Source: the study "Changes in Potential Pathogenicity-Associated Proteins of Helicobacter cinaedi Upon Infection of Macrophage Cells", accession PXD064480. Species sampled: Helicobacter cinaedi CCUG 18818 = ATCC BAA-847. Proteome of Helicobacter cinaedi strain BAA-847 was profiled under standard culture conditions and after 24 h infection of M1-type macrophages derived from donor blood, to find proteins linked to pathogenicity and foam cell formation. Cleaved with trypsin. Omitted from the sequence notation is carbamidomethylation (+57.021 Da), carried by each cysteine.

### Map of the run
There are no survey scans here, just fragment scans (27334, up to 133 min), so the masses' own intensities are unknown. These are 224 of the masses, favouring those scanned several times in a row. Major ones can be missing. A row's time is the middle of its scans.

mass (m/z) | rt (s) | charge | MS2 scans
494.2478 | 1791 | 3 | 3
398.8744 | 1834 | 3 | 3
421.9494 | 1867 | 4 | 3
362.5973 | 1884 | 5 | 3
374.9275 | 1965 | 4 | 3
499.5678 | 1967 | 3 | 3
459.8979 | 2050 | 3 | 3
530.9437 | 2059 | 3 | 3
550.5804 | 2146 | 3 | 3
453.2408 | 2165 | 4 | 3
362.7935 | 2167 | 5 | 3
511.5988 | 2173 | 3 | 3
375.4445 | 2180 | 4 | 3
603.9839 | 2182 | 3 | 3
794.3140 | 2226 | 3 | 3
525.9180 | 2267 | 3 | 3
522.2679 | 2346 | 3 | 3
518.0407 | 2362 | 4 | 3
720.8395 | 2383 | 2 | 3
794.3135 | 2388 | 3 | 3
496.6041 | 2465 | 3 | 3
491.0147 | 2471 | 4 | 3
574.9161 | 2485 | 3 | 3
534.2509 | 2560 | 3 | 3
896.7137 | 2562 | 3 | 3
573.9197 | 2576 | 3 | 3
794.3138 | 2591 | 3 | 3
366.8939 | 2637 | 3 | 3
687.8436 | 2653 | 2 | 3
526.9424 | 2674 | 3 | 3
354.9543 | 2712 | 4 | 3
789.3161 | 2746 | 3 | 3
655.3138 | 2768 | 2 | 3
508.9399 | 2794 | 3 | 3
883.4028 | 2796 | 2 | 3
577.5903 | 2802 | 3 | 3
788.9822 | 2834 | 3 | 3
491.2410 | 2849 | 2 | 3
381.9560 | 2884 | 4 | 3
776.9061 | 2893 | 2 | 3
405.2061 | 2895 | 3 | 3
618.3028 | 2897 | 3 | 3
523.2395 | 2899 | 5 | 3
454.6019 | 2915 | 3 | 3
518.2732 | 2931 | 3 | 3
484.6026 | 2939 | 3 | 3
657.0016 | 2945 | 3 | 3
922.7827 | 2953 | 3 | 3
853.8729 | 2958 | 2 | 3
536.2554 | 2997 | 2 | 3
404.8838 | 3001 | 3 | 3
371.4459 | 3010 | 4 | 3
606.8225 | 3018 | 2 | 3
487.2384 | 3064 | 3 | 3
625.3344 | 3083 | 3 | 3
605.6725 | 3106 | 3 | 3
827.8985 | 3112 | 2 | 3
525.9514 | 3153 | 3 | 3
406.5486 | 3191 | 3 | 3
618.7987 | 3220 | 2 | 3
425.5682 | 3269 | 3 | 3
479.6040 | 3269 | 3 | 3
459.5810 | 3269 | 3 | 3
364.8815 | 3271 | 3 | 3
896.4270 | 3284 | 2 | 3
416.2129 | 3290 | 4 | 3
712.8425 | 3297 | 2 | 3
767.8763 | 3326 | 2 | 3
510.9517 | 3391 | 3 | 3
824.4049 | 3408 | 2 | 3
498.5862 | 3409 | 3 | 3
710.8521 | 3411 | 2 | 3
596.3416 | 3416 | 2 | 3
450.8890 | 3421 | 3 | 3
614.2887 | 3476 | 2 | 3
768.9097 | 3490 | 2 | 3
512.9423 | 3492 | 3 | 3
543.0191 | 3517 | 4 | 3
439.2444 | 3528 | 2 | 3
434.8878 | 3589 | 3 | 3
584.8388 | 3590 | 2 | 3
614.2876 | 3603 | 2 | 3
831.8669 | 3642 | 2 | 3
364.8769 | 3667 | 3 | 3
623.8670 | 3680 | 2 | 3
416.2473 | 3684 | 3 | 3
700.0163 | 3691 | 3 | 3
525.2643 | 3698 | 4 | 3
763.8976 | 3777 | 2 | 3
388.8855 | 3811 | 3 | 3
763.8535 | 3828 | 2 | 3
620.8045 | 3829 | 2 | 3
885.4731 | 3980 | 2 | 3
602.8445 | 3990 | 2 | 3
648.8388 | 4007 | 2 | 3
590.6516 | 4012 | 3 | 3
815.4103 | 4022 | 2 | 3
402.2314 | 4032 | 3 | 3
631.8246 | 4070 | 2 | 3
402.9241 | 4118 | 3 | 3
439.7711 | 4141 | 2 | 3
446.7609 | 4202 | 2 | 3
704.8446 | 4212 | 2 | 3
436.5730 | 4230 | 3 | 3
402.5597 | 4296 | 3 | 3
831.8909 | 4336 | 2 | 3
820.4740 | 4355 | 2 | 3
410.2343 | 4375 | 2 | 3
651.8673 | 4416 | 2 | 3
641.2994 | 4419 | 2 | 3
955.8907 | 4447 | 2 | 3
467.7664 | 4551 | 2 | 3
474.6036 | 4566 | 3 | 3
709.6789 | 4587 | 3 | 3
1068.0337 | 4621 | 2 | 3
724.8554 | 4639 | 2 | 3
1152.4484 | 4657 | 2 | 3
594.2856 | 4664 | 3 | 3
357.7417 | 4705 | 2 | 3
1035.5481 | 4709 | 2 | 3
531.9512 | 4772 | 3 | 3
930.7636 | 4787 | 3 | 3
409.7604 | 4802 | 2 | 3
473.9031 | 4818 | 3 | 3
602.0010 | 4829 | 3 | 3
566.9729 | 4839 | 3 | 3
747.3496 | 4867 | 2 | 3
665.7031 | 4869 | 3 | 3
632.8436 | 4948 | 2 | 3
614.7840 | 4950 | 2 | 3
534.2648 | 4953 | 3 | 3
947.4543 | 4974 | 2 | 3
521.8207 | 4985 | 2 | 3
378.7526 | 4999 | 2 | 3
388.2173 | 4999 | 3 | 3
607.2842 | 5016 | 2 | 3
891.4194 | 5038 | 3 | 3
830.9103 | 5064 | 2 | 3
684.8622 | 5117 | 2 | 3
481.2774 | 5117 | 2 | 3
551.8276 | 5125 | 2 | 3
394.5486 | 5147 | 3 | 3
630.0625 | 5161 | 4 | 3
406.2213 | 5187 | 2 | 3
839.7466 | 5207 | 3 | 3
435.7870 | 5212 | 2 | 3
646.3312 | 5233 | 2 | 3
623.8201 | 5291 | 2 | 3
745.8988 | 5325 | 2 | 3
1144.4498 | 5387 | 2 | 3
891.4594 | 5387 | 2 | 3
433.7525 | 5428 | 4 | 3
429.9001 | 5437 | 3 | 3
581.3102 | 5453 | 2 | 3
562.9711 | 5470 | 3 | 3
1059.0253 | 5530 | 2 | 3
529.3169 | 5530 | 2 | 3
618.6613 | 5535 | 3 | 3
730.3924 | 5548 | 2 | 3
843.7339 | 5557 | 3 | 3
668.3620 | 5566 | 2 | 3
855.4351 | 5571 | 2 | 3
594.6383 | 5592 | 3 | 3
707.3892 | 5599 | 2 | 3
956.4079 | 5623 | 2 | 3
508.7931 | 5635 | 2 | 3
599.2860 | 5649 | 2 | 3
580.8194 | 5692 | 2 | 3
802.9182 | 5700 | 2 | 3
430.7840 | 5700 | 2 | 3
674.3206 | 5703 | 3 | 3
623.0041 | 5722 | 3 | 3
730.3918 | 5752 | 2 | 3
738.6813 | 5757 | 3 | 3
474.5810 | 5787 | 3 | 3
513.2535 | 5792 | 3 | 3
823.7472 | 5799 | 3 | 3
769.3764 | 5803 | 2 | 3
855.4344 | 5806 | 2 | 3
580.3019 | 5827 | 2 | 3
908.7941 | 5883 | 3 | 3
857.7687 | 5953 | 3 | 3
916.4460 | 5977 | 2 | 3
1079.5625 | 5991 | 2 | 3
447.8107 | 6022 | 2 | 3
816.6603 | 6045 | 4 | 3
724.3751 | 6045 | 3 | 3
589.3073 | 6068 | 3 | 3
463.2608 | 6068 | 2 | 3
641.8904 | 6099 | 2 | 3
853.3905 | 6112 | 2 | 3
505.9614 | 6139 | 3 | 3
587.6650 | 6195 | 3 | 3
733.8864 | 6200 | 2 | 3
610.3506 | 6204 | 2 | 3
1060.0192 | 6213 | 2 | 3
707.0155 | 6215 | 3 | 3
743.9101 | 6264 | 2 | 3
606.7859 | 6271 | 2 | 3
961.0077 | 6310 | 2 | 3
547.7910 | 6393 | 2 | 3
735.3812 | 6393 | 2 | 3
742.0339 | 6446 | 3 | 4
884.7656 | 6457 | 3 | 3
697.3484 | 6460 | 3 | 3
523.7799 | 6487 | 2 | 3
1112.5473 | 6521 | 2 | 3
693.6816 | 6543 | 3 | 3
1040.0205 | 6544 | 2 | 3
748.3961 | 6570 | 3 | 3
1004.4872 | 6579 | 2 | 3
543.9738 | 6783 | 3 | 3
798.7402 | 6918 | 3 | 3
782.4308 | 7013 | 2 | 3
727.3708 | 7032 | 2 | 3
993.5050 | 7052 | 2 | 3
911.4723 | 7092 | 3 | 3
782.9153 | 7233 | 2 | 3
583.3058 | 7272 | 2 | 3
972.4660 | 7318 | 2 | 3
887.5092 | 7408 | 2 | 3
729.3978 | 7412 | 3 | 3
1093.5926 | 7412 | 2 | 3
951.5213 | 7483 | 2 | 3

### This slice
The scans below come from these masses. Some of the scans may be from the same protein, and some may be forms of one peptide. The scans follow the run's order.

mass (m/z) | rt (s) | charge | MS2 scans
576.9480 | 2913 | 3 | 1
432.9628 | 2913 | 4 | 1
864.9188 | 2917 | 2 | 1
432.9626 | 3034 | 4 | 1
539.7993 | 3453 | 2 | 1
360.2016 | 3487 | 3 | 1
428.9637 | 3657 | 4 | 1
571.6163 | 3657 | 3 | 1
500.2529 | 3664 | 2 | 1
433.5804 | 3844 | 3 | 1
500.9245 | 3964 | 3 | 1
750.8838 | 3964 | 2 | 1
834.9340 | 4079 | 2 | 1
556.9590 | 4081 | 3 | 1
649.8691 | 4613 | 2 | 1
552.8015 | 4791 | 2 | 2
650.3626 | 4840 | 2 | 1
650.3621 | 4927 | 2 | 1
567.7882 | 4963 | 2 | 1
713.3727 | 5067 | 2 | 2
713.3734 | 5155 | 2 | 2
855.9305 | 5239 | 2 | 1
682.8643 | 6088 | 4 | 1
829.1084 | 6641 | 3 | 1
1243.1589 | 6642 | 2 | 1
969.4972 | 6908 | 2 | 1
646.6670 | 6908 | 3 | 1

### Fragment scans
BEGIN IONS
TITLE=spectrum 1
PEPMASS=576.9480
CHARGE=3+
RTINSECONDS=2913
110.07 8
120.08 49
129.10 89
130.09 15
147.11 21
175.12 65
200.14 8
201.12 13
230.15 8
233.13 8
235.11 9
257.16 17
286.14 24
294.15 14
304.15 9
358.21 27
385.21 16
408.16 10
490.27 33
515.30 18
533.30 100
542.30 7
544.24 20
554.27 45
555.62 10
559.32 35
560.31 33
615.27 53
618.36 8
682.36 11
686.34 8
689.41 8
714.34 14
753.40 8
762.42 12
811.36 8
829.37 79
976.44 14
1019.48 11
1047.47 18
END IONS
Ion assignments: 120.08 = Imm-F; 129.10 = y1-H2O; 130.09 = y1-NH3; 147.11 = y1; 230.15 = y2-CH4SO; 286.14 = internal AVD; 294.15 = y2; 408.16 = internal PYM(ox); 490.27 = y4-CH4SO; 544.24 = b4; 554.27 = y4; 555.62 = parent-CH4SO 3+; 615.27 = b5; 618.36 = y5-CH4SO; 682.36 = y5; 686.34 = a6; 714.34 = b6; 753.40 = y6; 811.36 = b7-H2O; 829.37 = b7; 976.44 = b8; 1019.48 = a9; 1047.47 = b9
What it could be:
1) EREEAVDFAKPYM(ox)K 99%
From: ABC transporter, substrate-binding protein, family 3 (HCCG_01726, A0ABN0BE91)

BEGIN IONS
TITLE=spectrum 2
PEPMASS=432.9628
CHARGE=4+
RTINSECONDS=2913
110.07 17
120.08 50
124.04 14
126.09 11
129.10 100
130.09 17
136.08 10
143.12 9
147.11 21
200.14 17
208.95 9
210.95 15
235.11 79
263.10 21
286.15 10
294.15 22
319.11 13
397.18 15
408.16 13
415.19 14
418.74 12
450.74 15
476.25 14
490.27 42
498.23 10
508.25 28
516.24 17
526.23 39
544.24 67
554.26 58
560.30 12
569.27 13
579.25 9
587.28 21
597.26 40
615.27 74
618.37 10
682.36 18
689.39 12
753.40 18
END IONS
The same neutral mass as scan 1, in a different charge state and at about the same time. Shared peaks include that scan's b4, b5, y1, y2, y4, y5 and y6.
Ion assignments: 120.08 = Imm-F; 129.10 = y1-H2O; 130.09 = y1-NH3; 136.08 = Imm-Y; 147.11 = y1; 200.14 = internal AK; 235.11 = internal DF-CO; 263.10 = internal DF; 286.15 = b2; 294.15 = y2; 397.18 = b3-H2O; 408.16 = internal PYM(ox); 415.19 = b3; 418.74 = y7-CH4SO 2+; 450.74 = y7 2+; 476.25 = y8-CH4SO 2+; 490.27 = y4-CH4SO; 508.25 = y8 2+; 516.24 = a4; 526.23 = b4-H2O; 544.24 = b4; 554.26 = y4; 587.28 = a5; 597.26 = b5-H2O; 615.27 = b5; 618.37 = y5-CH4SO; 682.36 = y5; 689.39 = y6-CH4SO; 753.40 = y6
What it could be:
1) EREEAVDFAKPYM(ox)K 99%
From: ABC transporter, substrate-binding protein, family 3 (HCCG_01726, A0ABN0BE91)

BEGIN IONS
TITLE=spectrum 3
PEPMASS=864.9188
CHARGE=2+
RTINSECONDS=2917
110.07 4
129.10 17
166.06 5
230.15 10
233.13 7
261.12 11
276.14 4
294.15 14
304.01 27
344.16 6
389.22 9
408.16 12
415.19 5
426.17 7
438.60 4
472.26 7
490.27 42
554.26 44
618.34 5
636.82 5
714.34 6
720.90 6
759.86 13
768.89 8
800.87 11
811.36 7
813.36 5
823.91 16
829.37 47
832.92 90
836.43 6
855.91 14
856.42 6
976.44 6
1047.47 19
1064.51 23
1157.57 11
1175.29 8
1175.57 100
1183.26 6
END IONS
The same neutral mass as scan 1, in a different charge state and at about the same time. The peaks in common include that scan's b6, b7, b8, b9, y2 and y4.
Ion assignments: 129.10 = y1-H2O; 230.15 = y2-CH4SO; 233.13 = internal PY-CO; 261.12 = internal PY; 276.14 = y2-H2O; 294.15 = y2; 389.22 = internal KPY; 408.16 = internal PYM(ox); 415.19 = b3; 490.27 = y4-CH4SO; 554.26 = y4; 636.82 = b11 2+; 714.34 = b6; 811.36 = b7-H2O; 829.37 = b7; 832.92 = parent-CH4SO 2+; 855.91 = parent-H2O 2+; 976.44 = b8; 1047.47 = b9; 1157.57 = b10-H2O; 1175.57 = b10
What it could be:
1) EREEAVDFAKPYM(ox)K 99%
From: ABC transporter, substrate-binding protein, family 3 (HCCG_01726, A0ABN0BE91)

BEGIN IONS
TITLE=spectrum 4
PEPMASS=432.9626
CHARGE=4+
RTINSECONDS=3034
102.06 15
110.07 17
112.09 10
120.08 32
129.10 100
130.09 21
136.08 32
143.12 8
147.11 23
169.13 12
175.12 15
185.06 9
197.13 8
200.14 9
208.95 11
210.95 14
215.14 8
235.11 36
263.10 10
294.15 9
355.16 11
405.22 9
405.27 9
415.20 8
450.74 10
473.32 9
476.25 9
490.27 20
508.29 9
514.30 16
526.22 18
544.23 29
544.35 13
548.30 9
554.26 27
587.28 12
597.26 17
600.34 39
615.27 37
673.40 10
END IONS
The same precursor as scan 2, but 2 min later. The peaks in common include scan 2's b4, b5, y1, y2, y4 and y7 2+.
Ion assignments: 102.06 = a1; 112.09 = Imm-R-NH3; 120.08 = Imm-F; 129.10 = y1-H2O; 130.09 = y1-NH3; 136.08 = Imm-Y; 147.11 = y1; 294.15 = y2; 450.74 = y7 2+; 490.27 = y4-CH4SO; 526.22 = b4-H2O; 544.23 = b4; 554.26 = y4; 587.28 = a5; 597.26 = b5-H2O; 615.27 = b5
What it could be:
1) EREEAVDFAKPYM(ox)K 90%
From: ABC transporter, substrate-binding protein, family 3 (HCCG_01726, A0ABN0BE91)

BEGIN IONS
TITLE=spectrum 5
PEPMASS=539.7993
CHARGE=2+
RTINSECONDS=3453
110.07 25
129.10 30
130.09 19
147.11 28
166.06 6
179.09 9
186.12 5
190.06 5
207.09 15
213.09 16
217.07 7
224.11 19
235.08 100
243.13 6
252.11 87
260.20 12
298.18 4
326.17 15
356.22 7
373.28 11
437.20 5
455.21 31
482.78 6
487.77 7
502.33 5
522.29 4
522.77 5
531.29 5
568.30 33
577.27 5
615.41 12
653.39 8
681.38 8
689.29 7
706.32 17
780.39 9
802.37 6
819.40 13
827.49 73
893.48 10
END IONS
Ion assignments: 110.07 = Imm-H; 129.10 = y1-H2O; 130.09 = y1-NH3; 147.11 = y1; 213.09 = internal PD; 224.11 = a2; 235.08 = b2-NH3; 243.13 = internal IE; 252.11 = b2; 260.20 = y2; 326.17 = internal PDI; 356.22 = internal IEL; 373.28 = y3; 455.21 = internal PDIE; 482.78 = y8 2+; 502.33 = y4; 531.29 = parent-NH3 2+; 568.30 = internal PDIEL; 577.27 = b5; 615.41 = y5; 681.38 = internal PDIELL; 689.29 = b6-NH3; 706.32 = b6; 802.37 = b7-NH3; 819.40 = b7; 827.49 = y7
What it could be:
1) NHPDIELLK 99%
From: ABC transporter, substrate-binding protein, family 3 (HCCG_01726, A0ABN0BE91)

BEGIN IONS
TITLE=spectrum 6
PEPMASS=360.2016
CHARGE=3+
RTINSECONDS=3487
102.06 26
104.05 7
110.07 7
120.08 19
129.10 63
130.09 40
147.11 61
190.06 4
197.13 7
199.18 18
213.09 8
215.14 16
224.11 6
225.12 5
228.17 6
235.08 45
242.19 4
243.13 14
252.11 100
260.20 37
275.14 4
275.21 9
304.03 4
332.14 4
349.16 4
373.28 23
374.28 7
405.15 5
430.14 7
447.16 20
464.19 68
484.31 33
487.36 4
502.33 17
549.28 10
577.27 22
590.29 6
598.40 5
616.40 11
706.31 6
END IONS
Same neutral mass as scan 5, at another charge. Recurring here: scan 5's b2, b5, b6, y1, y2, y3 and y4.
Ion assignments: 102.06 = Imm-E; 110.07 = Imm-H; 129.10 = y1-H2O; 130.09 = y1-NH3; 147.11 = y1; 213.09 = internal PD; 215.14 = internal IE-CO; 224.11 = a2; 225.12 = internal IE-H2O; 235.08 = b2-NH3; 242.19 = y2-H2O; 243.13 = internal IE; 252.11 = b2; 260.20 = y2; 332.14 = b3-NH3; 349.16 = b3; 373.28 = y3; 447.16 = b4-NH3; 464.19 = b4; 484.31 = y4-H2O; 502.33 = y4; 549.28 = a5; 577.27 = b5; 706.31 = b6
What it could be:
1) NHPDIELLK 99%
From: ABC transporter, substrate-binding protein, family 3 (HCCG_01726, A0ABN0BE91)

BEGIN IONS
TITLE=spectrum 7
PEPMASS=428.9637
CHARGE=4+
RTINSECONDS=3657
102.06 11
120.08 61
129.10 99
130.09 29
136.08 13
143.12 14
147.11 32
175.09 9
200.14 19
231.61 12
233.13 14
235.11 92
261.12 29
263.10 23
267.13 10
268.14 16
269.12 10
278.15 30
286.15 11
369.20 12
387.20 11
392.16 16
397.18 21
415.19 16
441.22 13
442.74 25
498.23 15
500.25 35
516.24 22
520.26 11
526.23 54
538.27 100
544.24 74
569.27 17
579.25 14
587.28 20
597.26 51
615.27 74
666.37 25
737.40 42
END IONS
Against scan 4, this peptide measures about 16.00 Da lighter. Shared peaks include scan 4's b4 and y1. Shifted by that mass, divided by the ion's charge: scan 4's y2 to 278.15, y4 to 538.27, y7 2+ to 442.74.
Ion assignments: 102.06 = a1; 120.08 = Imm-F; 129.10 = y1-H2O; 130.09 = y1-NH3; 136.08 = Imm-Y; 147.11 = y1; 200.14 = internal AK; 235.11 = internal DF-CO; 261.12 = y2-NH3; 263.10 = internal DF; 268.14 = b2-H2O; 269.12 = b2-NH3; 278.15 = y2; 286.15 = b2; 387.20 = a3; 392.16 = internal PYM; 397.18 = b3-H2O; 415.19 = b3; 441.22 = y3; 442.74 = y7 2+; 500.25 = y8 2+; 516.24 = a4; 520.26 = y4-H2O; 526.23 = b4-H2O; 538.27 = y4; 544.24 = b4; 597.26 = b5-H2O; 666.37 = y5; 737.40 = y6
What it could be:
1) EREEAVDFAKPYMK 99%
From: ABC transporter, substrate-binding protein, family 3 (HCCG_01726, A0ABN0BE91)

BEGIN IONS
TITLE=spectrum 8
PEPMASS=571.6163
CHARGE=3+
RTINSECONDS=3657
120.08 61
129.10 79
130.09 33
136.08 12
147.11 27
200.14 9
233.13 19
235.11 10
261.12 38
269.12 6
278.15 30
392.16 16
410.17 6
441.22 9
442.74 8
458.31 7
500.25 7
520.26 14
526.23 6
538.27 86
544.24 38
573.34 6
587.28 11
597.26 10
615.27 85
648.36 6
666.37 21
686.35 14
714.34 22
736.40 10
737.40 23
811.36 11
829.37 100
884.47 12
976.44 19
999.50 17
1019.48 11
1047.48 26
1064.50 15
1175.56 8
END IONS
The same neutral mass as scan 7, in a different charge state and at about the same time. Shared peaks include that scan's y1, y2, y3, y4, y5, y6, y7 2+ and y8 2+.
Ion assignments: 120.08 = Imm-F; 129.10 = y1-H2O; 130.09 = y1-NH3; 136.08 = Imm-Y; 147.11 = y1; 200.14 = internal AK; 261.12 = y2-NH3; 269.12 = b2-NH3; 278.15 = y2; 392.16 = internal PYM; 441.22 = y3; 442.74 = y7 2+; 500.25 = y8 2+; 520.26 = y4-H2O; 526.23 = b4-H2O; 538.27 = y4; 544.24 = b4; 587.28 = a5; 597.26 = b5-H2O; 615.27 = b5; 666.37 = y5; 686.35 = a6; 714.34 = b6; 737.40 = y6; 811.36 = b7-H2O; 829.37 = b7; 884.47 = y7; 976.44 = b8; 999.50 = y8; 1019.48 = a9; 1047.48 = b9; 1175.56 = b10
What it could be:
1) EREEAVDFAKPYMK 99%
From: ABC transporter, substrate-binding protein, family 3 (HCCG_01726, A0ABN0BE91)

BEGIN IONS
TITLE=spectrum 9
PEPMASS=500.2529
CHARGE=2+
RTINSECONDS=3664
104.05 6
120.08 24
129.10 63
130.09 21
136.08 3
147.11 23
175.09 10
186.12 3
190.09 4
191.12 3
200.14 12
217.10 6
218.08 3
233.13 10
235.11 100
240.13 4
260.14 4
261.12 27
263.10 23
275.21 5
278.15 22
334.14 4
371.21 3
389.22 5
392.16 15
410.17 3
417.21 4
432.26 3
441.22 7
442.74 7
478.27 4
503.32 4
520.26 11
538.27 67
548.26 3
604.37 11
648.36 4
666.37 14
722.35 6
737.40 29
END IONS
Relative to scan 7, this peptide measures about 713.33 Da lighter. Shared peaks include scan 7's y1, y2, y3, y4, y5, y6 and y7 2+.
Ion assignments: 104.05 = Imm-M; 120.08 = Imm-F; 129.10 = y1-H2O; 130.09 = y1-NH3; 136.08 = Imm-Y; 147.11 = y1; 200.14 = internal AK; 235.11 = a2; 260.14 = y2-H2O; 261.12 = y2-NH3; 263.10 = b2; 278.15 = y2; 334.14 = b3; 389.22 = internal KPY; 392.16 = internal PYM; 441.22 = y3; 442.74 = y7 2+; 520.26 = y4-H2O; 538.27 = y4; 666.37 = y5; 722.35 = b6; 737.40 = y6
What it could be:
1) DFAKPYMK 99%
From: ABC transporter, substrate-binding protein, family 3 (HCCG_01726, A0ABN0BE91)

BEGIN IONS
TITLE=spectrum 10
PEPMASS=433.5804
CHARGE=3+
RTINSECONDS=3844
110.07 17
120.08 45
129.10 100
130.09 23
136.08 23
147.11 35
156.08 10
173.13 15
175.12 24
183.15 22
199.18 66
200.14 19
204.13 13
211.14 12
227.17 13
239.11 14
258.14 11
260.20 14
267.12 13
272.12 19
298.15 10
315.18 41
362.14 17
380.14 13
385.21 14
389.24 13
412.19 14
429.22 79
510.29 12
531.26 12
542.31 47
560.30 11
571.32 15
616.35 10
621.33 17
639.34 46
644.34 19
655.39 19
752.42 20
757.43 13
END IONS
Ion assignments: 129.10 = y1-H2O; 130.09 = y1-NH3; 147.11 = y1; 260.20 = y2; 389.24 = y3; 560.30 = y5; 639.34 = y6-H2O
What it could be:
1) VSLGVVSPNGEIK 90%
From: ABC transporter, substrate-binding protein, family 3 (HCCG_01726, A0ABN0BE91)

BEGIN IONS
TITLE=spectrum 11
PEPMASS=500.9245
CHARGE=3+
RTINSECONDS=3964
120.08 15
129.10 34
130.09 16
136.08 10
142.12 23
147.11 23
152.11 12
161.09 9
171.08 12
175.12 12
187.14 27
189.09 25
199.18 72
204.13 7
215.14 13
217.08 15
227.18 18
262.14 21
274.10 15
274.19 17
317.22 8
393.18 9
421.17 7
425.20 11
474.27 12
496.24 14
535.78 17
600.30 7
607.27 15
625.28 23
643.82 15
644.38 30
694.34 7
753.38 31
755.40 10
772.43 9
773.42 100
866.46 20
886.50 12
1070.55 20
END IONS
Ion assignments: 120.08 = Imm-F; 129.10 = y1-H2O; 130.09 = y1-NH3; 136.08 = Imm-Y; 147.11 = y1; 187.14 = a2; 215.14 = b2; 262.14 = y2; 274.10 = internal SEG; 421.17 = internal SEGF; 425.20 = y3; 496.24 = y4; 535.78 = y9 2+; 600.30 = y10 2+; 607.27 = y5-H2O; 625.28 = y5; 643.82 = y11 2+; 694.34 = y12 2+; 753.38 = y6; 866.46 = y7; 1070.55 = y9
What it could be:
1) LTSEGFIKEAYDK 99%
From: ABC transporter, substrate-binding protein, family 3 (HCCG_01726, A0ABN0BE91)

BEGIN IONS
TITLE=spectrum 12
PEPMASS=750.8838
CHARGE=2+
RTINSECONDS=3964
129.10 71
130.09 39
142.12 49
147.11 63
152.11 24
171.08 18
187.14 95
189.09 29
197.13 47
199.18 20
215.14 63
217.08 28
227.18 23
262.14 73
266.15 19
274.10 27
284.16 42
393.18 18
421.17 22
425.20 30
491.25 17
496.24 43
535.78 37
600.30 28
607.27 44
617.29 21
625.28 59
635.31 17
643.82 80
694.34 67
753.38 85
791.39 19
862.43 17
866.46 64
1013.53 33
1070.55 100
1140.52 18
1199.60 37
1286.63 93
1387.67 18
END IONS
Same neutral mass as scan 11, in a different charge state and at about the same time. The peaks in common include that scan's y5, y6, y7, y9, y9 2+, y10 2+, y11 2+ and y12 2+.
Ion assignments: 129.10 = y1-H2O; 130.09 = y1-NH3; 147.11 = y1; 171.08 = internal TS-H2O; 187.14 = a2; 189.09 = internal TS; 197.13 = b2-H2O; 215.14 = b2; 217.08 = internal SE; 262.14 = y2; 274.10 = internal SEG; 284.16 = b3-H2O; 421.17 = internal SEGF; 425.20 = y3; 496.24 = y4; 535.78 = y9 2+; 600.30 = y10 2+; 607.27 = y5-H2O; 617.29 = b6-H2O; 625.28 = y5; 635.31 = b6; 643.82 = y11 2+; 694.34 = y12 2+; 753.38 = y6; 866.46 = y7; 1013.53 = y8; 1070.55 = y9; 1199.60 = y10; 1286.63 = y11; 1387.67 = y12
What it could be:
1) LTSEGFIKEAYDK 99%
From: ABC transporter, substrate-binding protein, family 3 (HCCG_01726, A0ABN0BE91)

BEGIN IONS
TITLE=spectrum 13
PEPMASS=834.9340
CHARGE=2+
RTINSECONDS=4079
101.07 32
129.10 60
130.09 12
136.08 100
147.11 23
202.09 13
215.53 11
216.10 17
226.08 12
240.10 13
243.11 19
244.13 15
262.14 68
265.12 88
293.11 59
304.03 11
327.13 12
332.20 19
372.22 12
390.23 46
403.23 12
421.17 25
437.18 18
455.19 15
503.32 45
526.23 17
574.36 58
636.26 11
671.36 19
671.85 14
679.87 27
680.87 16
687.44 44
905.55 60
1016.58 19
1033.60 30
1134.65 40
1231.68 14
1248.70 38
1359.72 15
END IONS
Ion assignments: 101.07 = Imm-Q; 129.10 = y1-H2O; 130.09 = y1-NH3; 136.08 = Imm-Y; 147.11 = y1; 216.10 = internal NT; 243.11 = internal QN; 244.13 = y2-H2O; 262.14 = y2; 265.12 = a2; 293.11 = b2; 332.20 = internal AFL; 372.22 = y3-H2O; 390.23 = y3; 403.23 = internal AFLA; 421.17 = b3; 503.32 = y4; 574.36 = y5; 636.26 = b5; 679.87 = y12-H2O 2+; 687.44 = y6; 905.55 = y8; 1016.58 = y9-NH3; 1033.60 = y9; 1134.65 = y10; 1231.68 = y11-NH3; 1248.70 = y11; 1359.72 = y12-NH3
What it could be:
1) YEQNTQAFLALKDK 99%
From: ABC transporter, substrate-binding protein, family 3 (HCCG_01726, A0ABN0BE91)

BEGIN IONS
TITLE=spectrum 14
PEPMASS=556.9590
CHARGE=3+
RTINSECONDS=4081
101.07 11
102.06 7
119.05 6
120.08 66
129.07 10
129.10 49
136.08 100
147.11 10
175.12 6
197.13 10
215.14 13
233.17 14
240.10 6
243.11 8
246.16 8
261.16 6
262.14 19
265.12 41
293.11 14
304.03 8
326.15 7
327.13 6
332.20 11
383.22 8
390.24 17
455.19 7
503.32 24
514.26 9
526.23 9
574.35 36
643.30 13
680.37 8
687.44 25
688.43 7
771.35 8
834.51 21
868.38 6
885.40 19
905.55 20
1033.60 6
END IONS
The same neutral mass as scan 13, at another charge and at about the same time. The peaks in common include scan 13's y1, y2, y3, y4, y5, y6, y8 and y9.
Ion assignments: 101.07 = Imm-Q; 102.06 = Imm-E; 120.08 = Imm-F; 129.10 = y1-H2O; 136.08 = Imm-Y; 147.11 = y1; 233.17 = internal FL-CO; 243.11 = internal QN; 261.16 = internal FL; 262.14 = y2; 265.12 = a2; 293.11 = b2; 332.20 = internal AFL; 390.24 = y3; 503.32 = y4; 574.35 = y5; 680.37 = y12-NH3 2+; 687.44 = y6; 834.51 = y7; 905.55 = y8; 1033.60 = y9
What it could be:
1) YEQNTQAFLALKDK 99%
From: ABC transporter, substrate-binding protein, family 3 (HCCG_01726, A0ABN0BE91)

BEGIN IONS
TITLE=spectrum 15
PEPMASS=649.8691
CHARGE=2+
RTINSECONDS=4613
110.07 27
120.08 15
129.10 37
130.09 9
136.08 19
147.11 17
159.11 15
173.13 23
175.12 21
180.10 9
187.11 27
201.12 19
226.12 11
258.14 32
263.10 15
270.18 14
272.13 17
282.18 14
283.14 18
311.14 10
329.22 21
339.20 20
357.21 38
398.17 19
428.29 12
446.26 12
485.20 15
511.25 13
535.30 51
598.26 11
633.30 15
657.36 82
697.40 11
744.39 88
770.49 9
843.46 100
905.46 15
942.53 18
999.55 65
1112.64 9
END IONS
Ion assignments: 129.10 = y1-H2O; 130.09 = y1-NH3; 147.11 = y1; 159.11 = a2; 173.13 = internal SL-CO; 187.11 = b2; 201.12 = internal SL; 258.14 = internal SLG; 270.18 = internal LGV; 282.18 = b3-H2O; 329.22 = a4; 339.20 = b4-H2O; 357.21 = b4; 398.17 = internal PNGE; 446.26 = y4; 511.25 = internal PNGEI; 657.36 = y6; 744.39 = y7; 843.46 = y8; 942.53 = y9; 999.55 = y10; 1112.64 = y11
What it could be:
1) VSLGVVSPNGEIK 99%
From: ABC transporter, substrate-binding protein, family 3 (HCCG_01726, A0ABN0BE91)

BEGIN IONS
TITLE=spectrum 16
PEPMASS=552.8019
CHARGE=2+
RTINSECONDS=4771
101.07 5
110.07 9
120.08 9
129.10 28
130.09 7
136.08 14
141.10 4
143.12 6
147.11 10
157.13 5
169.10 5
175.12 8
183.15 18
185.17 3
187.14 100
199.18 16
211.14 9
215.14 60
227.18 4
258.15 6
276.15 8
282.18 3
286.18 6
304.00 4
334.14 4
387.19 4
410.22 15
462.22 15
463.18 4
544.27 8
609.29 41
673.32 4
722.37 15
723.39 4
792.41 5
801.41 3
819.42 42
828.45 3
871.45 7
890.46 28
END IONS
Ion assignments: 120.08 = Imm-F; 129.10 = y1-H2O; 130.09 = y1-NH3; 141.10 = internal AP-CO; 147.11 = y1; 169.10 = internal AP; 183.15 = internal PI-CO; 187.14 = a2; 211.14 = internal PI; 215.14 = b2; 258.15 = y2-H2O; 276.15 = y2; 282.18 = internal LAP; 286.18 = b3; 334.14 = internal FGE; 387.19 = y3-H2O; 410.22 = y7 2+; 462.22 = y4; 544.27 = internal PIFGE; 609.29 = y5; 673.32 = internal PIFGEE; 722.37 = y6; 801.41 = y7-H2O; 819.42 = y7; 890.46 = y8
What it could be:
1) TLAPIFGEEK 99%
From: ABC transporter, substrate-binding protein, family 3 (HCCG_01726, A0ABN0BE91)

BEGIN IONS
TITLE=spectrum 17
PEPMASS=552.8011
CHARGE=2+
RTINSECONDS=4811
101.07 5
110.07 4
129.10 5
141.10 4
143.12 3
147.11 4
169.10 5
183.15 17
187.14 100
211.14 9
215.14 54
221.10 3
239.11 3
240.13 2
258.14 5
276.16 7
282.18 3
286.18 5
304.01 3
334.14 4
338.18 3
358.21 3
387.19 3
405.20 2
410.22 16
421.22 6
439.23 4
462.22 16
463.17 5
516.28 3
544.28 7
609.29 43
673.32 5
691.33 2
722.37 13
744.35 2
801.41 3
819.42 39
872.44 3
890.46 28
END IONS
The same precursor as scan 16. Recurring here: scan 16's y1, y2, y4, y5, y6, y7, y7 2+ and y8.
Ion assignments: 129.10 = y1-H2O; 141.10 = internal AP-CO; 147.11 = y1; 169.10 = internal AP; 183.15 = internal PI-CO; 187.14 = a2; 211.14 = internal PI; 215.14 = b2; 258.14 = y2-H2O; 276.16 = y2; 282.18 = internal LAP; 286.18 = b3; 334.14 = internal FGE; 358.21 = internal PIF; 387.19 = y3-H2O; 405.20 = y3; 410.22 = y7 2+; 462.22 = y4; 544.28 = internal PIFGE; 609.29 = y5; 673.32 = internal PIFGEE; 722.37 = y6; 801.41 = y7-H2O; 819.42 = y7; 872.44 = y8-H2O; 890.46 = y8
What it could be:
1) TLAPIFGEEK 99%
From: ABC transporter, substrate-binding protein, family 3 (HCCG_01726, A0ABN0BE91)

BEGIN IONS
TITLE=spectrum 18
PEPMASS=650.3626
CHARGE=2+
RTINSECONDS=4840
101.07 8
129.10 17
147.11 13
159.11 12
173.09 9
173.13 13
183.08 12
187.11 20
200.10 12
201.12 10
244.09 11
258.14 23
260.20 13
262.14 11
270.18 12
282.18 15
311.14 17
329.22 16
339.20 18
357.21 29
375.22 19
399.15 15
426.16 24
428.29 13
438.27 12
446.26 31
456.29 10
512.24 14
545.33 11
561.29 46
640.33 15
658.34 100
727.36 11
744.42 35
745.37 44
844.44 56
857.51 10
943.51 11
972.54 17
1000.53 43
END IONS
Compared with scan 15, this peptide measures about 0.99 Da heavier. The peaks in common include that scan's b2, b4, y1 and y4. Shifted by that mass: scan 15's y6 to 658.34, y7 to 745.37, y8 to 844.44, y9 to 943.51, y10 to 1000.53.
Ion assignments: 129.10 = y1-H2O; 147.11 = y1; 159.11 = a2; 173.13 = internal SL-CO; 187.11 = b2; 201.12 = internal SL; 258.14 = internal SLG; 260.20 = y2; 270.18 = internal LGV; 282.18 = b3-H2O; 329.22 = a4; 339.20 = b4-H2O; 357.21 = b4; 399.15 = internal PN(deam)GE; 428.29 = a5; 438.27 = b5-H2O; 446.26 = y4; 456.29 = b5; 512.24 = internal PN(deam)GEI; 561.29 = y5; 640.33 = y6-H2O; 658.34 = y6; 727.36 = y7-H2O; 745.37 = y7; 844.44 = y8; 943.51 = y9; 1000.53 = y10
What it could be:
1) VSLGVVSPN(deam)GEIK 98%
From: ABC transporter, substrate-binding protein, family 3 (HCCG_01726, A0ABN0BE91)

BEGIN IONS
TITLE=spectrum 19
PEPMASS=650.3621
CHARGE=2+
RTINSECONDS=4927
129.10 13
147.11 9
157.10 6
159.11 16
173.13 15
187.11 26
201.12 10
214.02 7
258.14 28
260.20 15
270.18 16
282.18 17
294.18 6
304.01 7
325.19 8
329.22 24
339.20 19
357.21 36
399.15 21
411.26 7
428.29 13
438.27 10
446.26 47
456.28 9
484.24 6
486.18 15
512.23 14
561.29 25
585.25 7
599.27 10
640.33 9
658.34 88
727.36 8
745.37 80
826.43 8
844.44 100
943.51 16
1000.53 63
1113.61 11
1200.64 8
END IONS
The same precursor as scan 18. The peaks in common include that scan's y2, y4, y5, y6, y7, y8, y9 and y10.
Ion assignments: 129.10 = y1-H2O; 147.11 = y1; 157.10 = internal GV; 159.11 = a2; 173.13 = internal SL-CO; 187.11 = b2; 201.12 = internal SL; 258.14 = internal SLG; 260.20 = y2; 270.18 = internal LGV; 282.18 = b3-H2O; 329.22 = a4; 339.20 = b4-H2O; 357.21 = b4; 399.15 = internal PN(deam)GE; 428.29 = a5; 438.27 = b5-H2O; 446.26 = y4; 456.28 = b5; 512.23 = internal PN(deam)GEI; 561.29 = y5; 640.33 = y6-H2O; 658.34 = y6; 727.36 = y7-H2O; 745.37 = y7; 826.43 = y8-H2O; 844.44 = y8; 943.51 = y9; 1000.53 = y10; 1113.61 = y11; 1200.64 = y12
What it could be:
1) VSLGVVSPN(deam)GEIK 99%
From: ABC transporter, substrate-binding protein, family 3 (HCCG_01726, A0ABN0BE91)

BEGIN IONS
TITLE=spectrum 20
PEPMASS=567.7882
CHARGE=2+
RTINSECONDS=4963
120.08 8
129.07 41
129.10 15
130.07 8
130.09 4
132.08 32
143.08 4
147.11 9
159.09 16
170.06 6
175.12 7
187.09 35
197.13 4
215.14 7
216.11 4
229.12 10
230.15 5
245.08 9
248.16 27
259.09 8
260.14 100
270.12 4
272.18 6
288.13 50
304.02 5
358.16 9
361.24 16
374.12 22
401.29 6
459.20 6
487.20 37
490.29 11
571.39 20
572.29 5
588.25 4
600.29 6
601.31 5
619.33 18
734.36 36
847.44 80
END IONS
Ion assignments: 129.10 = y1-H2O; 130.09 = y1-NH3; 147.11 = y1; 159.09 = Imm-W; 197.13 = internal IT-H2O; 215.14 = internal IT; 229.12 = internal LD; 230.15 = y2-H2O; 245.08 = internal DE; 248.16 = y2; 259.09 = internal EE; 260.14 = a2; 270.12 = b2-H2O; 288.13 = b2; 358.16 = internal LDE; 361.24 = y3; 374.12 = internal DEE; 487.20 = internal LDEE; 490.29 = y4; 601.31 = y5-H2O; 619.33 = y5; 734.36 = y6; 847.44 = y7
What it could be:
1) TWLDEEITK 99%
From: ABC transporter, substrate-binding protein, family 3 (HCCG_01726, A0ABN0BE91)

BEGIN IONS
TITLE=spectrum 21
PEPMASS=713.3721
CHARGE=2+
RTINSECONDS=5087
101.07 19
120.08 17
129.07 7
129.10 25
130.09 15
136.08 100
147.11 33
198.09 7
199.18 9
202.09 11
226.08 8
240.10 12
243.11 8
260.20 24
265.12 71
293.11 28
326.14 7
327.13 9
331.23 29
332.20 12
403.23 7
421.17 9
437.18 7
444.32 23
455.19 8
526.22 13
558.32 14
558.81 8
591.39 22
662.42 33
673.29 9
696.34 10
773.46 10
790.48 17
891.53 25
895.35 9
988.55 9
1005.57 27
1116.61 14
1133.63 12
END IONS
Relative to scan 13, the neutral mass is about 243.12 Da lighter. Recurring here: scan 13's b2, b3 and y1. Moved by the same mass: that scan's y4 to 260.20 (y2 here), y5 to 331.23 (y3 here), y6 to 444.32 (y4 here), y8 to 662.42 (y6 here), y9 to 790.48 (y7 here).
Ion assignments: 101.07 = Imm-Q; 120.08 = Imm-F; 129.10 = y1-H2O; 130.09 = y1-NH3; 136.08 = Imm-Y; 147.11 = y1; 243.11 = internal QN; 260.20 = y2; 265.12 = a2; 293.11 = b2; 331.23 = y3; 332.20 = internal AFL; 403.23 = internal AFLA; 421.17 = b3; 444.32 = y4; 558.32 = y10-H2O 2+; 591.39 = y5; 662.42 = y6; 773.46 = y7-NH3; 790.48 = y7; 891.53 = y8; 988.55 = y9-NH3; 1005.57 = y9; 1116.61 = y10-NH3; 1133.63 = y10
What it could be:
1) YEQNTQAFLALK 99%
From: ABC transporter, substrate-binding protein, family 3 (HCCG_01726, A0ABN0BE91)

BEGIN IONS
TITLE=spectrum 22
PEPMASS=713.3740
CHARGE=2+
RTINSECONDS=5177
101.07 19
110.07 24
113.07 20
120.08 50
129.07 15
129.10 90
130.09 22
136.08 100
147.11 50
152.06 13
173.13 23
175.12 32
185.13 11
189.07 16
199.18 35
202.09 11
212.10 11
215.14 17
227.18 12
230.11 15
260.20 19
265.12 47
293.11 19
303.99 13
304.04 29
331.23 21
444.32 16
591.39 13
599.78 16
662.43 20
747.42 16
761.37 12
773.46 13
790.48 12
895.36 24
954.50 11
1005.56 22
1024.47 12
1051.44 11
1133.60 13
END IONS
Same precursor as scan 21, but 2 min later. Shared peaks include scan 21's b2, y1, y2, y3, y4, y5, y6 and y7.
Ion assignments: 101.07 = Imm-Q; 120.08 = Imm-F; 129.10 = y1-H2O; 130.09 = y1-NH3; 136.08 = Imm-Y; 147.11 = y1; 185.13 = internal LA; 212.10 = internal TQ-H2O; 230.11 = internal TQ; 260.20 = y2; 265.12 = a2; 293.11 = b2; 331.23 = y3; 444.32 = y4; 591.39 = y5; 662.43 = y6; 773.46 = y7-NH3; 790.48 = y7
What it could be:
1) YEQNTQAFLALK 99%
From: ABC transporter, substrate-binding protein, family 3 (HCCG_01726, A0ABN0BE91)

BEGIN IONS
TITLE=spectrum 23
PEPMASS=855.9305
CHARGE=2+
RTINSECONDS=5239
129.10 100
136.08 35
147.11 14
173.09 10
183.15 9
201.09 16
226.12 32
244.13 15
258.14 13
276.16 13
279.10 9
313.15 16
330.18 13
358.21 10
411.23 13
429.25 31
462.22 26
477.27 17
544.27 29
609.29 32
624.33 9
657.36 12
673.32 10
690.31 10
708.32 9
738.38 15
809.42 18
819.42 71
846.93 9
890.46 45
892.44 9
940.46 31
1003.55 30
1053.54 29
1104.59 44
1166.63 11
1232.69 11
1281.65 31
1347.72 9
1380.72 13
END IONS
Compared with scan 16, the neutral mass is about 606.26 Da heavier. Shared peaks include scan 16's y1, y2, y4, y5, y7 and y8. Moved by the same mass: scan 16's b3 to 892.44 (b8 here).
Ion assignments: 129.10 = y1-H2O; 136.08 = Imm-Y; 147.11 = y1; 173.09 = a2; 201.09 = b2; 244.13 = internal DK; 258.14 = y2-H2O; 276.16 = y2; 279.10 = internal YD; 358.21 = internal PIF; 462.22 = y4; 609.29 = y5; 673.32 = internal PIFGEE; 690.31 = b6-H2O; 708.32 = b6; 819.42 = y7; 846.93 = parent-H2O 2+; 890.46 = y8; 892.44 = b8; 1003.55 = y9; 1104.59 = y10; 1232.69 = y11; 1347.72 = y12
What it could be:
1) EAYDKTLAPIFGEEK 99%
From: ABC transporter, substrate-binding protein, family 3 (HCCG_01726, A0ABN0BE91)
Likely co-fragmented peptide: SNKVDIIMANFTQTK, charge 2, m/z 855.45; its peaks: 330.18 = b3; 429.25 = b4; 477.27 = y4; 544.27 = b5; 624.33 = y5; 657.36 = b6; 738.38 = y6; 809.42 = y7; 940.46 = y8; 1053.54 = y9; 1166.63 = y10; 1281.65 = y11; 1380.72 = y12

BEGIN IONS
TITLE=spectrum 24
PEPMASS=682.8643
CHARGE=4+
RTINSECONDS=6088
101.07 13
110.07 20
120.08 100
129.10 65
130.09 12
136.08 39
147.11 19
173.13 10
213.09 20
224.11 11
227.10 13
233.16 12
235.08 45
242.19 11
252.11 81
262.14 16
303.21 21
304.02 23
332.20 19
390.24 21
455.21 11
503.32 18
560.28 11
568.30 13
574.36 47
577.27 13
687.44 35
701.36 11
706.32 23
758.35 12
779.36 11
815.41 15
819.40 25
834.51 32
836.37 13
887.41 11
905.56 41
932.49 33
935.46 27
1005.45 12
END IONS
Relative to scan 14, this peptide measures about 1059.57 Da heavier. The peaks in common include that scan's y1, y2, y3, y4, y5, y6 and y7.
Ion assignments: 101.07 = Imm-Q; 110.07 = Imm-H; 120.08 = Imm-F; 129.10 = y1-H2O; 130.09 = y1-NH3; 136.08 = Imm-Y; 147.11 = y1; 213.09 = internal PD; 224.11 = a2; 235.08 = b2-NH3; 242.19 = internal LK; 252.11 = b2; 262.14 = y2; 332.20 = internal AFL; 390.24 = y3; 455.21 = internal PDIE; 503.32 = y4; 568.30 = internal PDIEL; 574.36 = y5; 577.27 = b5; 687.44 = y6; 706.32 = b6; 819.40 = b7; 834.51 = y7; 932.49 = b8
What it could be:
1) NHPDIELLKYEQNTQAFLALKDK 99%
From: ABC transporter, substrate-binding protein, family 3 (HCCG_01726, A0ABN0BE91)

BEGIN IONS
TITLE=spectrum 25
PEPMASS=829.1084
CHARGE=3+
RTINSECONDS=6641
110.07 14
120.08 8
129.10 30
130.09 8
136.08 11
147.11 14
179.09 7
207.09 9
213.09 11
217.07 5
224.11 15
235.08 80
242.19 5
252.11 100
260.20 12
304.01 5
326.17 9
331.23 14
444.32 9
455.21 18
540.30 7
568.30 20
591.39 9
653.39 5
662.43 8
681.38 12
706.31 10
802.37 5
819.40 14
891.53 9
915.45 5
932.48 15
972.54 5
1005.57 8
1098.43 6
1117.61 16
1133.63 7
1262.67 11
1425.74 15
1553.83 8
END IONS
Relative to scan 24, this peptide measures about 243.12 Da lighter. Recurring here: that scan's b2, b6, b7, b8 and y1. Shifted by that mass: scan 24's y4 to 260.20 (y2 here), y5 to 331.23 (y3 here), y6 to 444.32 (y4 here), y7 to 591.39 (y5 here).
Ion assignments: 110.07 = Imm-H; 120.08 = Imm-F; 129.10 = y1-H2O; 130.09 = y1-NH3; 136.08 = Imm-Y; 147.11 = y1; 213.09 = internal PD; 224.11 = a2; 235.08 = b2-NH3; 242.19 = y2-H2O; 252.11 = b2; 260.20 = y2; 326.17 = internal PDI; 331.23 = y3; 444.32 = y4; 455.21 = internal PDIE; 568.30 = internal PDIEL; 591.39 = y5; 662.43 = y6; 681.38 = internal PDIELL; 706.31 = b6; 802.37 = b7-NH3; 819.40 = b7; 891.53 = y8; 915.45 = b8-NH3; 932.48 = b8; 1005.57 = y9; 1117.61 = y19 2+; 1133.63 = y10; 1262.67 = y11; 1425.74 = y12; 1553.83 = y13
What it could be:
1) NHPDIELLKYEQNTQAFLALK 99%
From: ABC transporter, substrate-binding protein, family 3 (HCCG_01726, A0ABN0BE91)

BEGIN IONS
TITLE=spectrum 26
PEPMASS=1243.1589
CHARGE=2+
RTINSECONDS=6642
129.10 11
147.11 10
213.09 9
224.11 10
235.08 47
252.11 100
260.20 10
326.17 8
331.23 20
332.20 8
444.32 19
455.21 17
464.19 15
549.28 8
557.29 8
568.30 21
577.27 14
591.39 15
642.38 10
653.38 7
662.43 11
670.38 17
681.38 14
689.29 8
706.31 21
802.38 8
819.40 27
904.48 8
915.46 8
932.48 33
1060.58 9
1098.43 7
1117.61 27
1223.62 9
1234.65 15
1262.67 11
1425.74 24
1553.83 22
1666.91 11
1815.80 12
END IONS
Same neutral mass as scan 25, in a different charge state and at about the same time. The peaks in common include that scan's y3, y4, y5, y6, y11, y12, y13 and y19 2+.
Ion assignments: 129.10 = y1-H2O; 147.11 = y1; 213.09 = internal PD; 224.11 = a2; 235.08 = b2-NH3; 252.11 = b2; 260.20 = y2; 326.17 = internal PDI; 331.23 = y3; 332.20 = internal AFL; 444.32 = y4; 455.21 = internal PDIE; 464.19 = b4; 549.28 = a5; 568.30 = internal PDIEL; 577.27 = b5; 591.39 = y5; 662.43 = y6; 681.38 = internal PDIELL; 689.29 = b6-NH3; 706.31 = b6; 802.38 = b7-NH3; 819.40 = b7; 904.48 = a8; 915.46 = b8-NH3; 932.48 = b8; 1060.58 = b9; 1117.61 = y19 2+; 1234.65 = parent-NH3 2+; 1262.67 = y11; 1425.74 = y12; 1553.83 = y13; 1666.91 = y14
What it could be:
1) NHPDIELLKYEQNTQAFLALK 99%
From: ABC transporter, substrate-binding protein, family 3 (HCCG_01726, A0ABN0BE91)

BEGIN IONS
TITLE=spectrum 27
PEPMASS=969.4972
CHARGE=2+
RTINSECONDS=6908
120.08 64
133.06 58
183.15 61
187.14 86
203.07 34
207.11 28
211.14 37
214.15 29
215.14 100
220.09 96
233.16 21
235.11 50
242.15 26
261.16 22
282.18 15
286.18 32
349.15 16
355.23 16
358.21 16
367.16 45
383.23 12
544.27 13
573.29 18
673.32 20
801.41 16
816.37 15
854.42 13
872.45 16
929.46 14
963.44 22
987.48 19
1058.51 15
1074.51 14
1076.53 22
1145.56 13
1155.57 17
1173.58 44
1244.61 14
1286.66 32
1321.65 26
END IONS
Ion assignments: 120.08 = Imm-F; 133.06 = y1; 183.15 = internal PI-CO; 187.14 = a2; 203.07 = y2-NH3; 207.11 = internal FS-CO; 211.14 = internal PI; 215.14 = b2; 220.09 = y2; 233.16 = internal IF-CO; 235.11 = internal FS; 261.16 = internal IF; 282.18 = internal LAP; 286.18 = b3; 349.15 = y3-H2O; 355.23 = a4; 358.21 = internal PIF; 367.16 = y3; 383.23 = b4; 544.27 = internal PIFGE; 673.32 = internal PIFGEE
What it could be:
1) TLAPIFGEEKADSVIFSN 90%
From: ABC transporter, substrate-binding protein, family 3 (HCCG_01726, A0ABN0BE91)

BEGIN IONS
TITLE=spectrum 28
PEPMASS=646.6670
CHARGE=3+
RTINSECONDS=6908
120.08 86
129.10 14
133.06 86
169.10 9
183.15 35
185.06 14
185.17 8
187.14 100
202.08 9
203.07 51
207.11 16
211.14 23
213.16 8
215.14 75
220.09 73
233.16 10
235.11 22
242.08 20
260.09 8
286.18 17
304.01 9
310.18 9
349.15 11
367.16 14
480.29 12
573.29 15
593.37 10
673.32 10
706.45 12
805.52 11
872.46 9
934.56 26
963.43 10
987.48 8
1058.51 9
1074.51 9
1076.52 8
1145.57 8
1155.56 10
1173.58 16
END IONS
The same neutral mass as scan 27, in a different charge state and at about the same time. Recurring here: that scan's b2, b3, y1, y2 and y3.
Ion assignments: 120.08 = Imm-F; 133.06 = y1; 169.10 = internal AP; 183.15 = internal PI-CO; 185.17 = internal VI-CO; 187.14 = a2; 202.08 = y2-H2O; 203.07 = y2-NH3; 207.11 = internal FS-CO; 211.14 = internal PI; 213.16 = internal VI; 215.14 = b2; 220.09 = y2; 235.11 = internal FS; 286.18 = b3; 349.15 = y3-H2O; 367.16 = y3; 673.32 = internal PIFGEE
What it could be:
1) TLAPIFGEEKADSVIFSN 90%
From: ABC transporter, substrate-binding protein, family 3 (HCCG_01726, A0ABN0BE91)
Likely co-fragmented peptide: DSGVEVIIGLYK, charge 2, m/z 646.86; its peaks: 260.09 = b3; 310.18 = y2; 593.37 = y5; 706.45 = y6; 805.52 = y7; 934.56 = y8

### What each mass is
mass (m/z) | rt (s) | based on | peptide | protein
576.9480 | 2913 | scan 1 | EREEAVDFAKPYM(ox)K | ABC transporter, substrate-binding protein, family 3 (A0ABN0BE91)
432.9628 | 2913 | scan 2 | EREEAVDFAKPYM(ox)K | ABC transporter, substrate-binding protein, family 3 (A0ABN0BE91)
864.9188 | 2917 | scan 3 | EREEAVDFAKPYM(ox)K | ABC transporter, substrate-binding protein, family 3 (A0ABN0BE91)
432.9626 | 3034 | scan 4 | EREEAVDFAKPYM(ox)K | ABC transporter, substrate-binding protein, family 3 (A0ABN0BE91)
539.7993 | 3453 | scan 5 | NHPDIELLK | ABC transporter, substrate-binding protein, family 3 (A0ABN0BE91)
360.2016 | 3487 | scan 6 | NHPDIELLK | ABC transporter, substrate-binding protein, family 3 (A0ABN0BE91)
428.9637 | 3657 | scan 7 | EREEAVDFAKPYMK | ABC transporter, substrate-binding protein, family 3 (A0ABN0BE91)
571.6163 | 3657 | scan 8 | EREEAVDFAKPYMK | ABC transporter, substrate-binding protein, family 3 (A0ABN0BE91)
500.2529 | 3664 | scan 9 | DFAKPYMK | ABC transporter, substrate-binding protein, family 3 (A0ABN0BE91)
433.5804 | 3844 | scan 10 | VSLGVVSPNGEIK | ABC transporter, substrate-binding protein, family 3 (A0ABN0BE91)
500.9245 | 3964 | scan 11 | LTSEGFIKEAYDK | ABC transporter, substrate-binding protein, family 3 (A0ABN0BE91)
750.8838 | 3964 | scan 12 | LTSEGFIKEAYDK | ABC transporter, substrate-binding protein, family 3 (A0ABN0BE91)
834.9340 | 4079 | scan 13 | YEQNTQAFLALKDK | ABC transporter, substrate-binding protein, family 3 (A0ABN0BE91)
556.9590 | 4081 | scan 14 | YEQNTQAFLALKDK | ABC transporter, substrate-binding protein, family 3 (A0ABN0BE91)
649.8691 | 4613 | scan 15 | VSLGVVSPNGEIK | ABC transporter, substrate-binding protein, family 3 (A0ABN0BE91)
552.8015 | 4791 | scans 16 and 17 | TLAPIFGEEK | ABC transporter, substrate-binding protein, family 3 (A0ABN0BE91)
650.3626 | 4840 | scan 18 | VSLGVVSPN(deam)GEIK | ABC transporter, substrate-binding protein, family 3 (A0ABN0BE91)
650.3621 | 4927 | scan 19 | VSLGVVSPN(deam)GEIK | ABC transporter, substrate-binding protein, family 3 (A0ABN0BE91)
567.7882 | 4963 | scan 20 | TWLDEEITK | ABC transporter, substrate-binding protein, family 3 (A0ABN0BE91)
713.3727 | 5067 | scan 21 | YEQNTQAFLALK | ABC transporter, substrate-binding protein, family 3 (A0ABN0BE91)
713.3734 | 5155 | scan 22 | YEQNTQAFLALK | ABC transporter, substrate-binding protein, family 3 (A0ABN0BE91)
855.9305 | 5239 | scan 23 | EAYDKTLAPIFGEEK | ABC transporter, substrate-binding protein, family 3 (A0ABN0BE91)
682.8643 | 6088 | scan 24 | NHPDIELLKYEQNTQAFLALKDK | ABC transporter, substrate-binding protein, family 3 (A0ABN0BE91)
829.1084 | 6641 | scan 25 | NHPDIELLKYEQNTQAFLALK | ABC transporter, substrate-binding protein, family 3 (A0ABN0BE91)
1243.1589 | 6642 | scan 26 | NHPDIELLKYEQNTQAFLALK | ABC transporter, substrate-binding protein, family 3 (A0ABN0BE91)
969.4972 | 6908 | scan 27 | TLAPIFGEEKADSVIFSN | ABC transporter, substrate-binding protein, family 3 (A0ABN0BE91)
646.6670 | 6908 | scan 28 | TLAPIFGEEKADSVIFSN | ABC transporter, substrate-binding protein, family 3 (A0ABN0BE91)

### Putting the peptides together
- Scans 1, 2, 3, 4, 5, 6, 7, 8, 9, 10, 11, 12, 13, 14, 15, 16, 17, 18, 19, 20, 21, 22, 23, 24, 25, 26, 27 and 28: 13 peptides of ABC transporter, substrate-binding protein, family 3 (HCCG_01726, A0ABN0BE91). These scans cover residues 126-152, 177-199 and 247-286 of its 286 residues.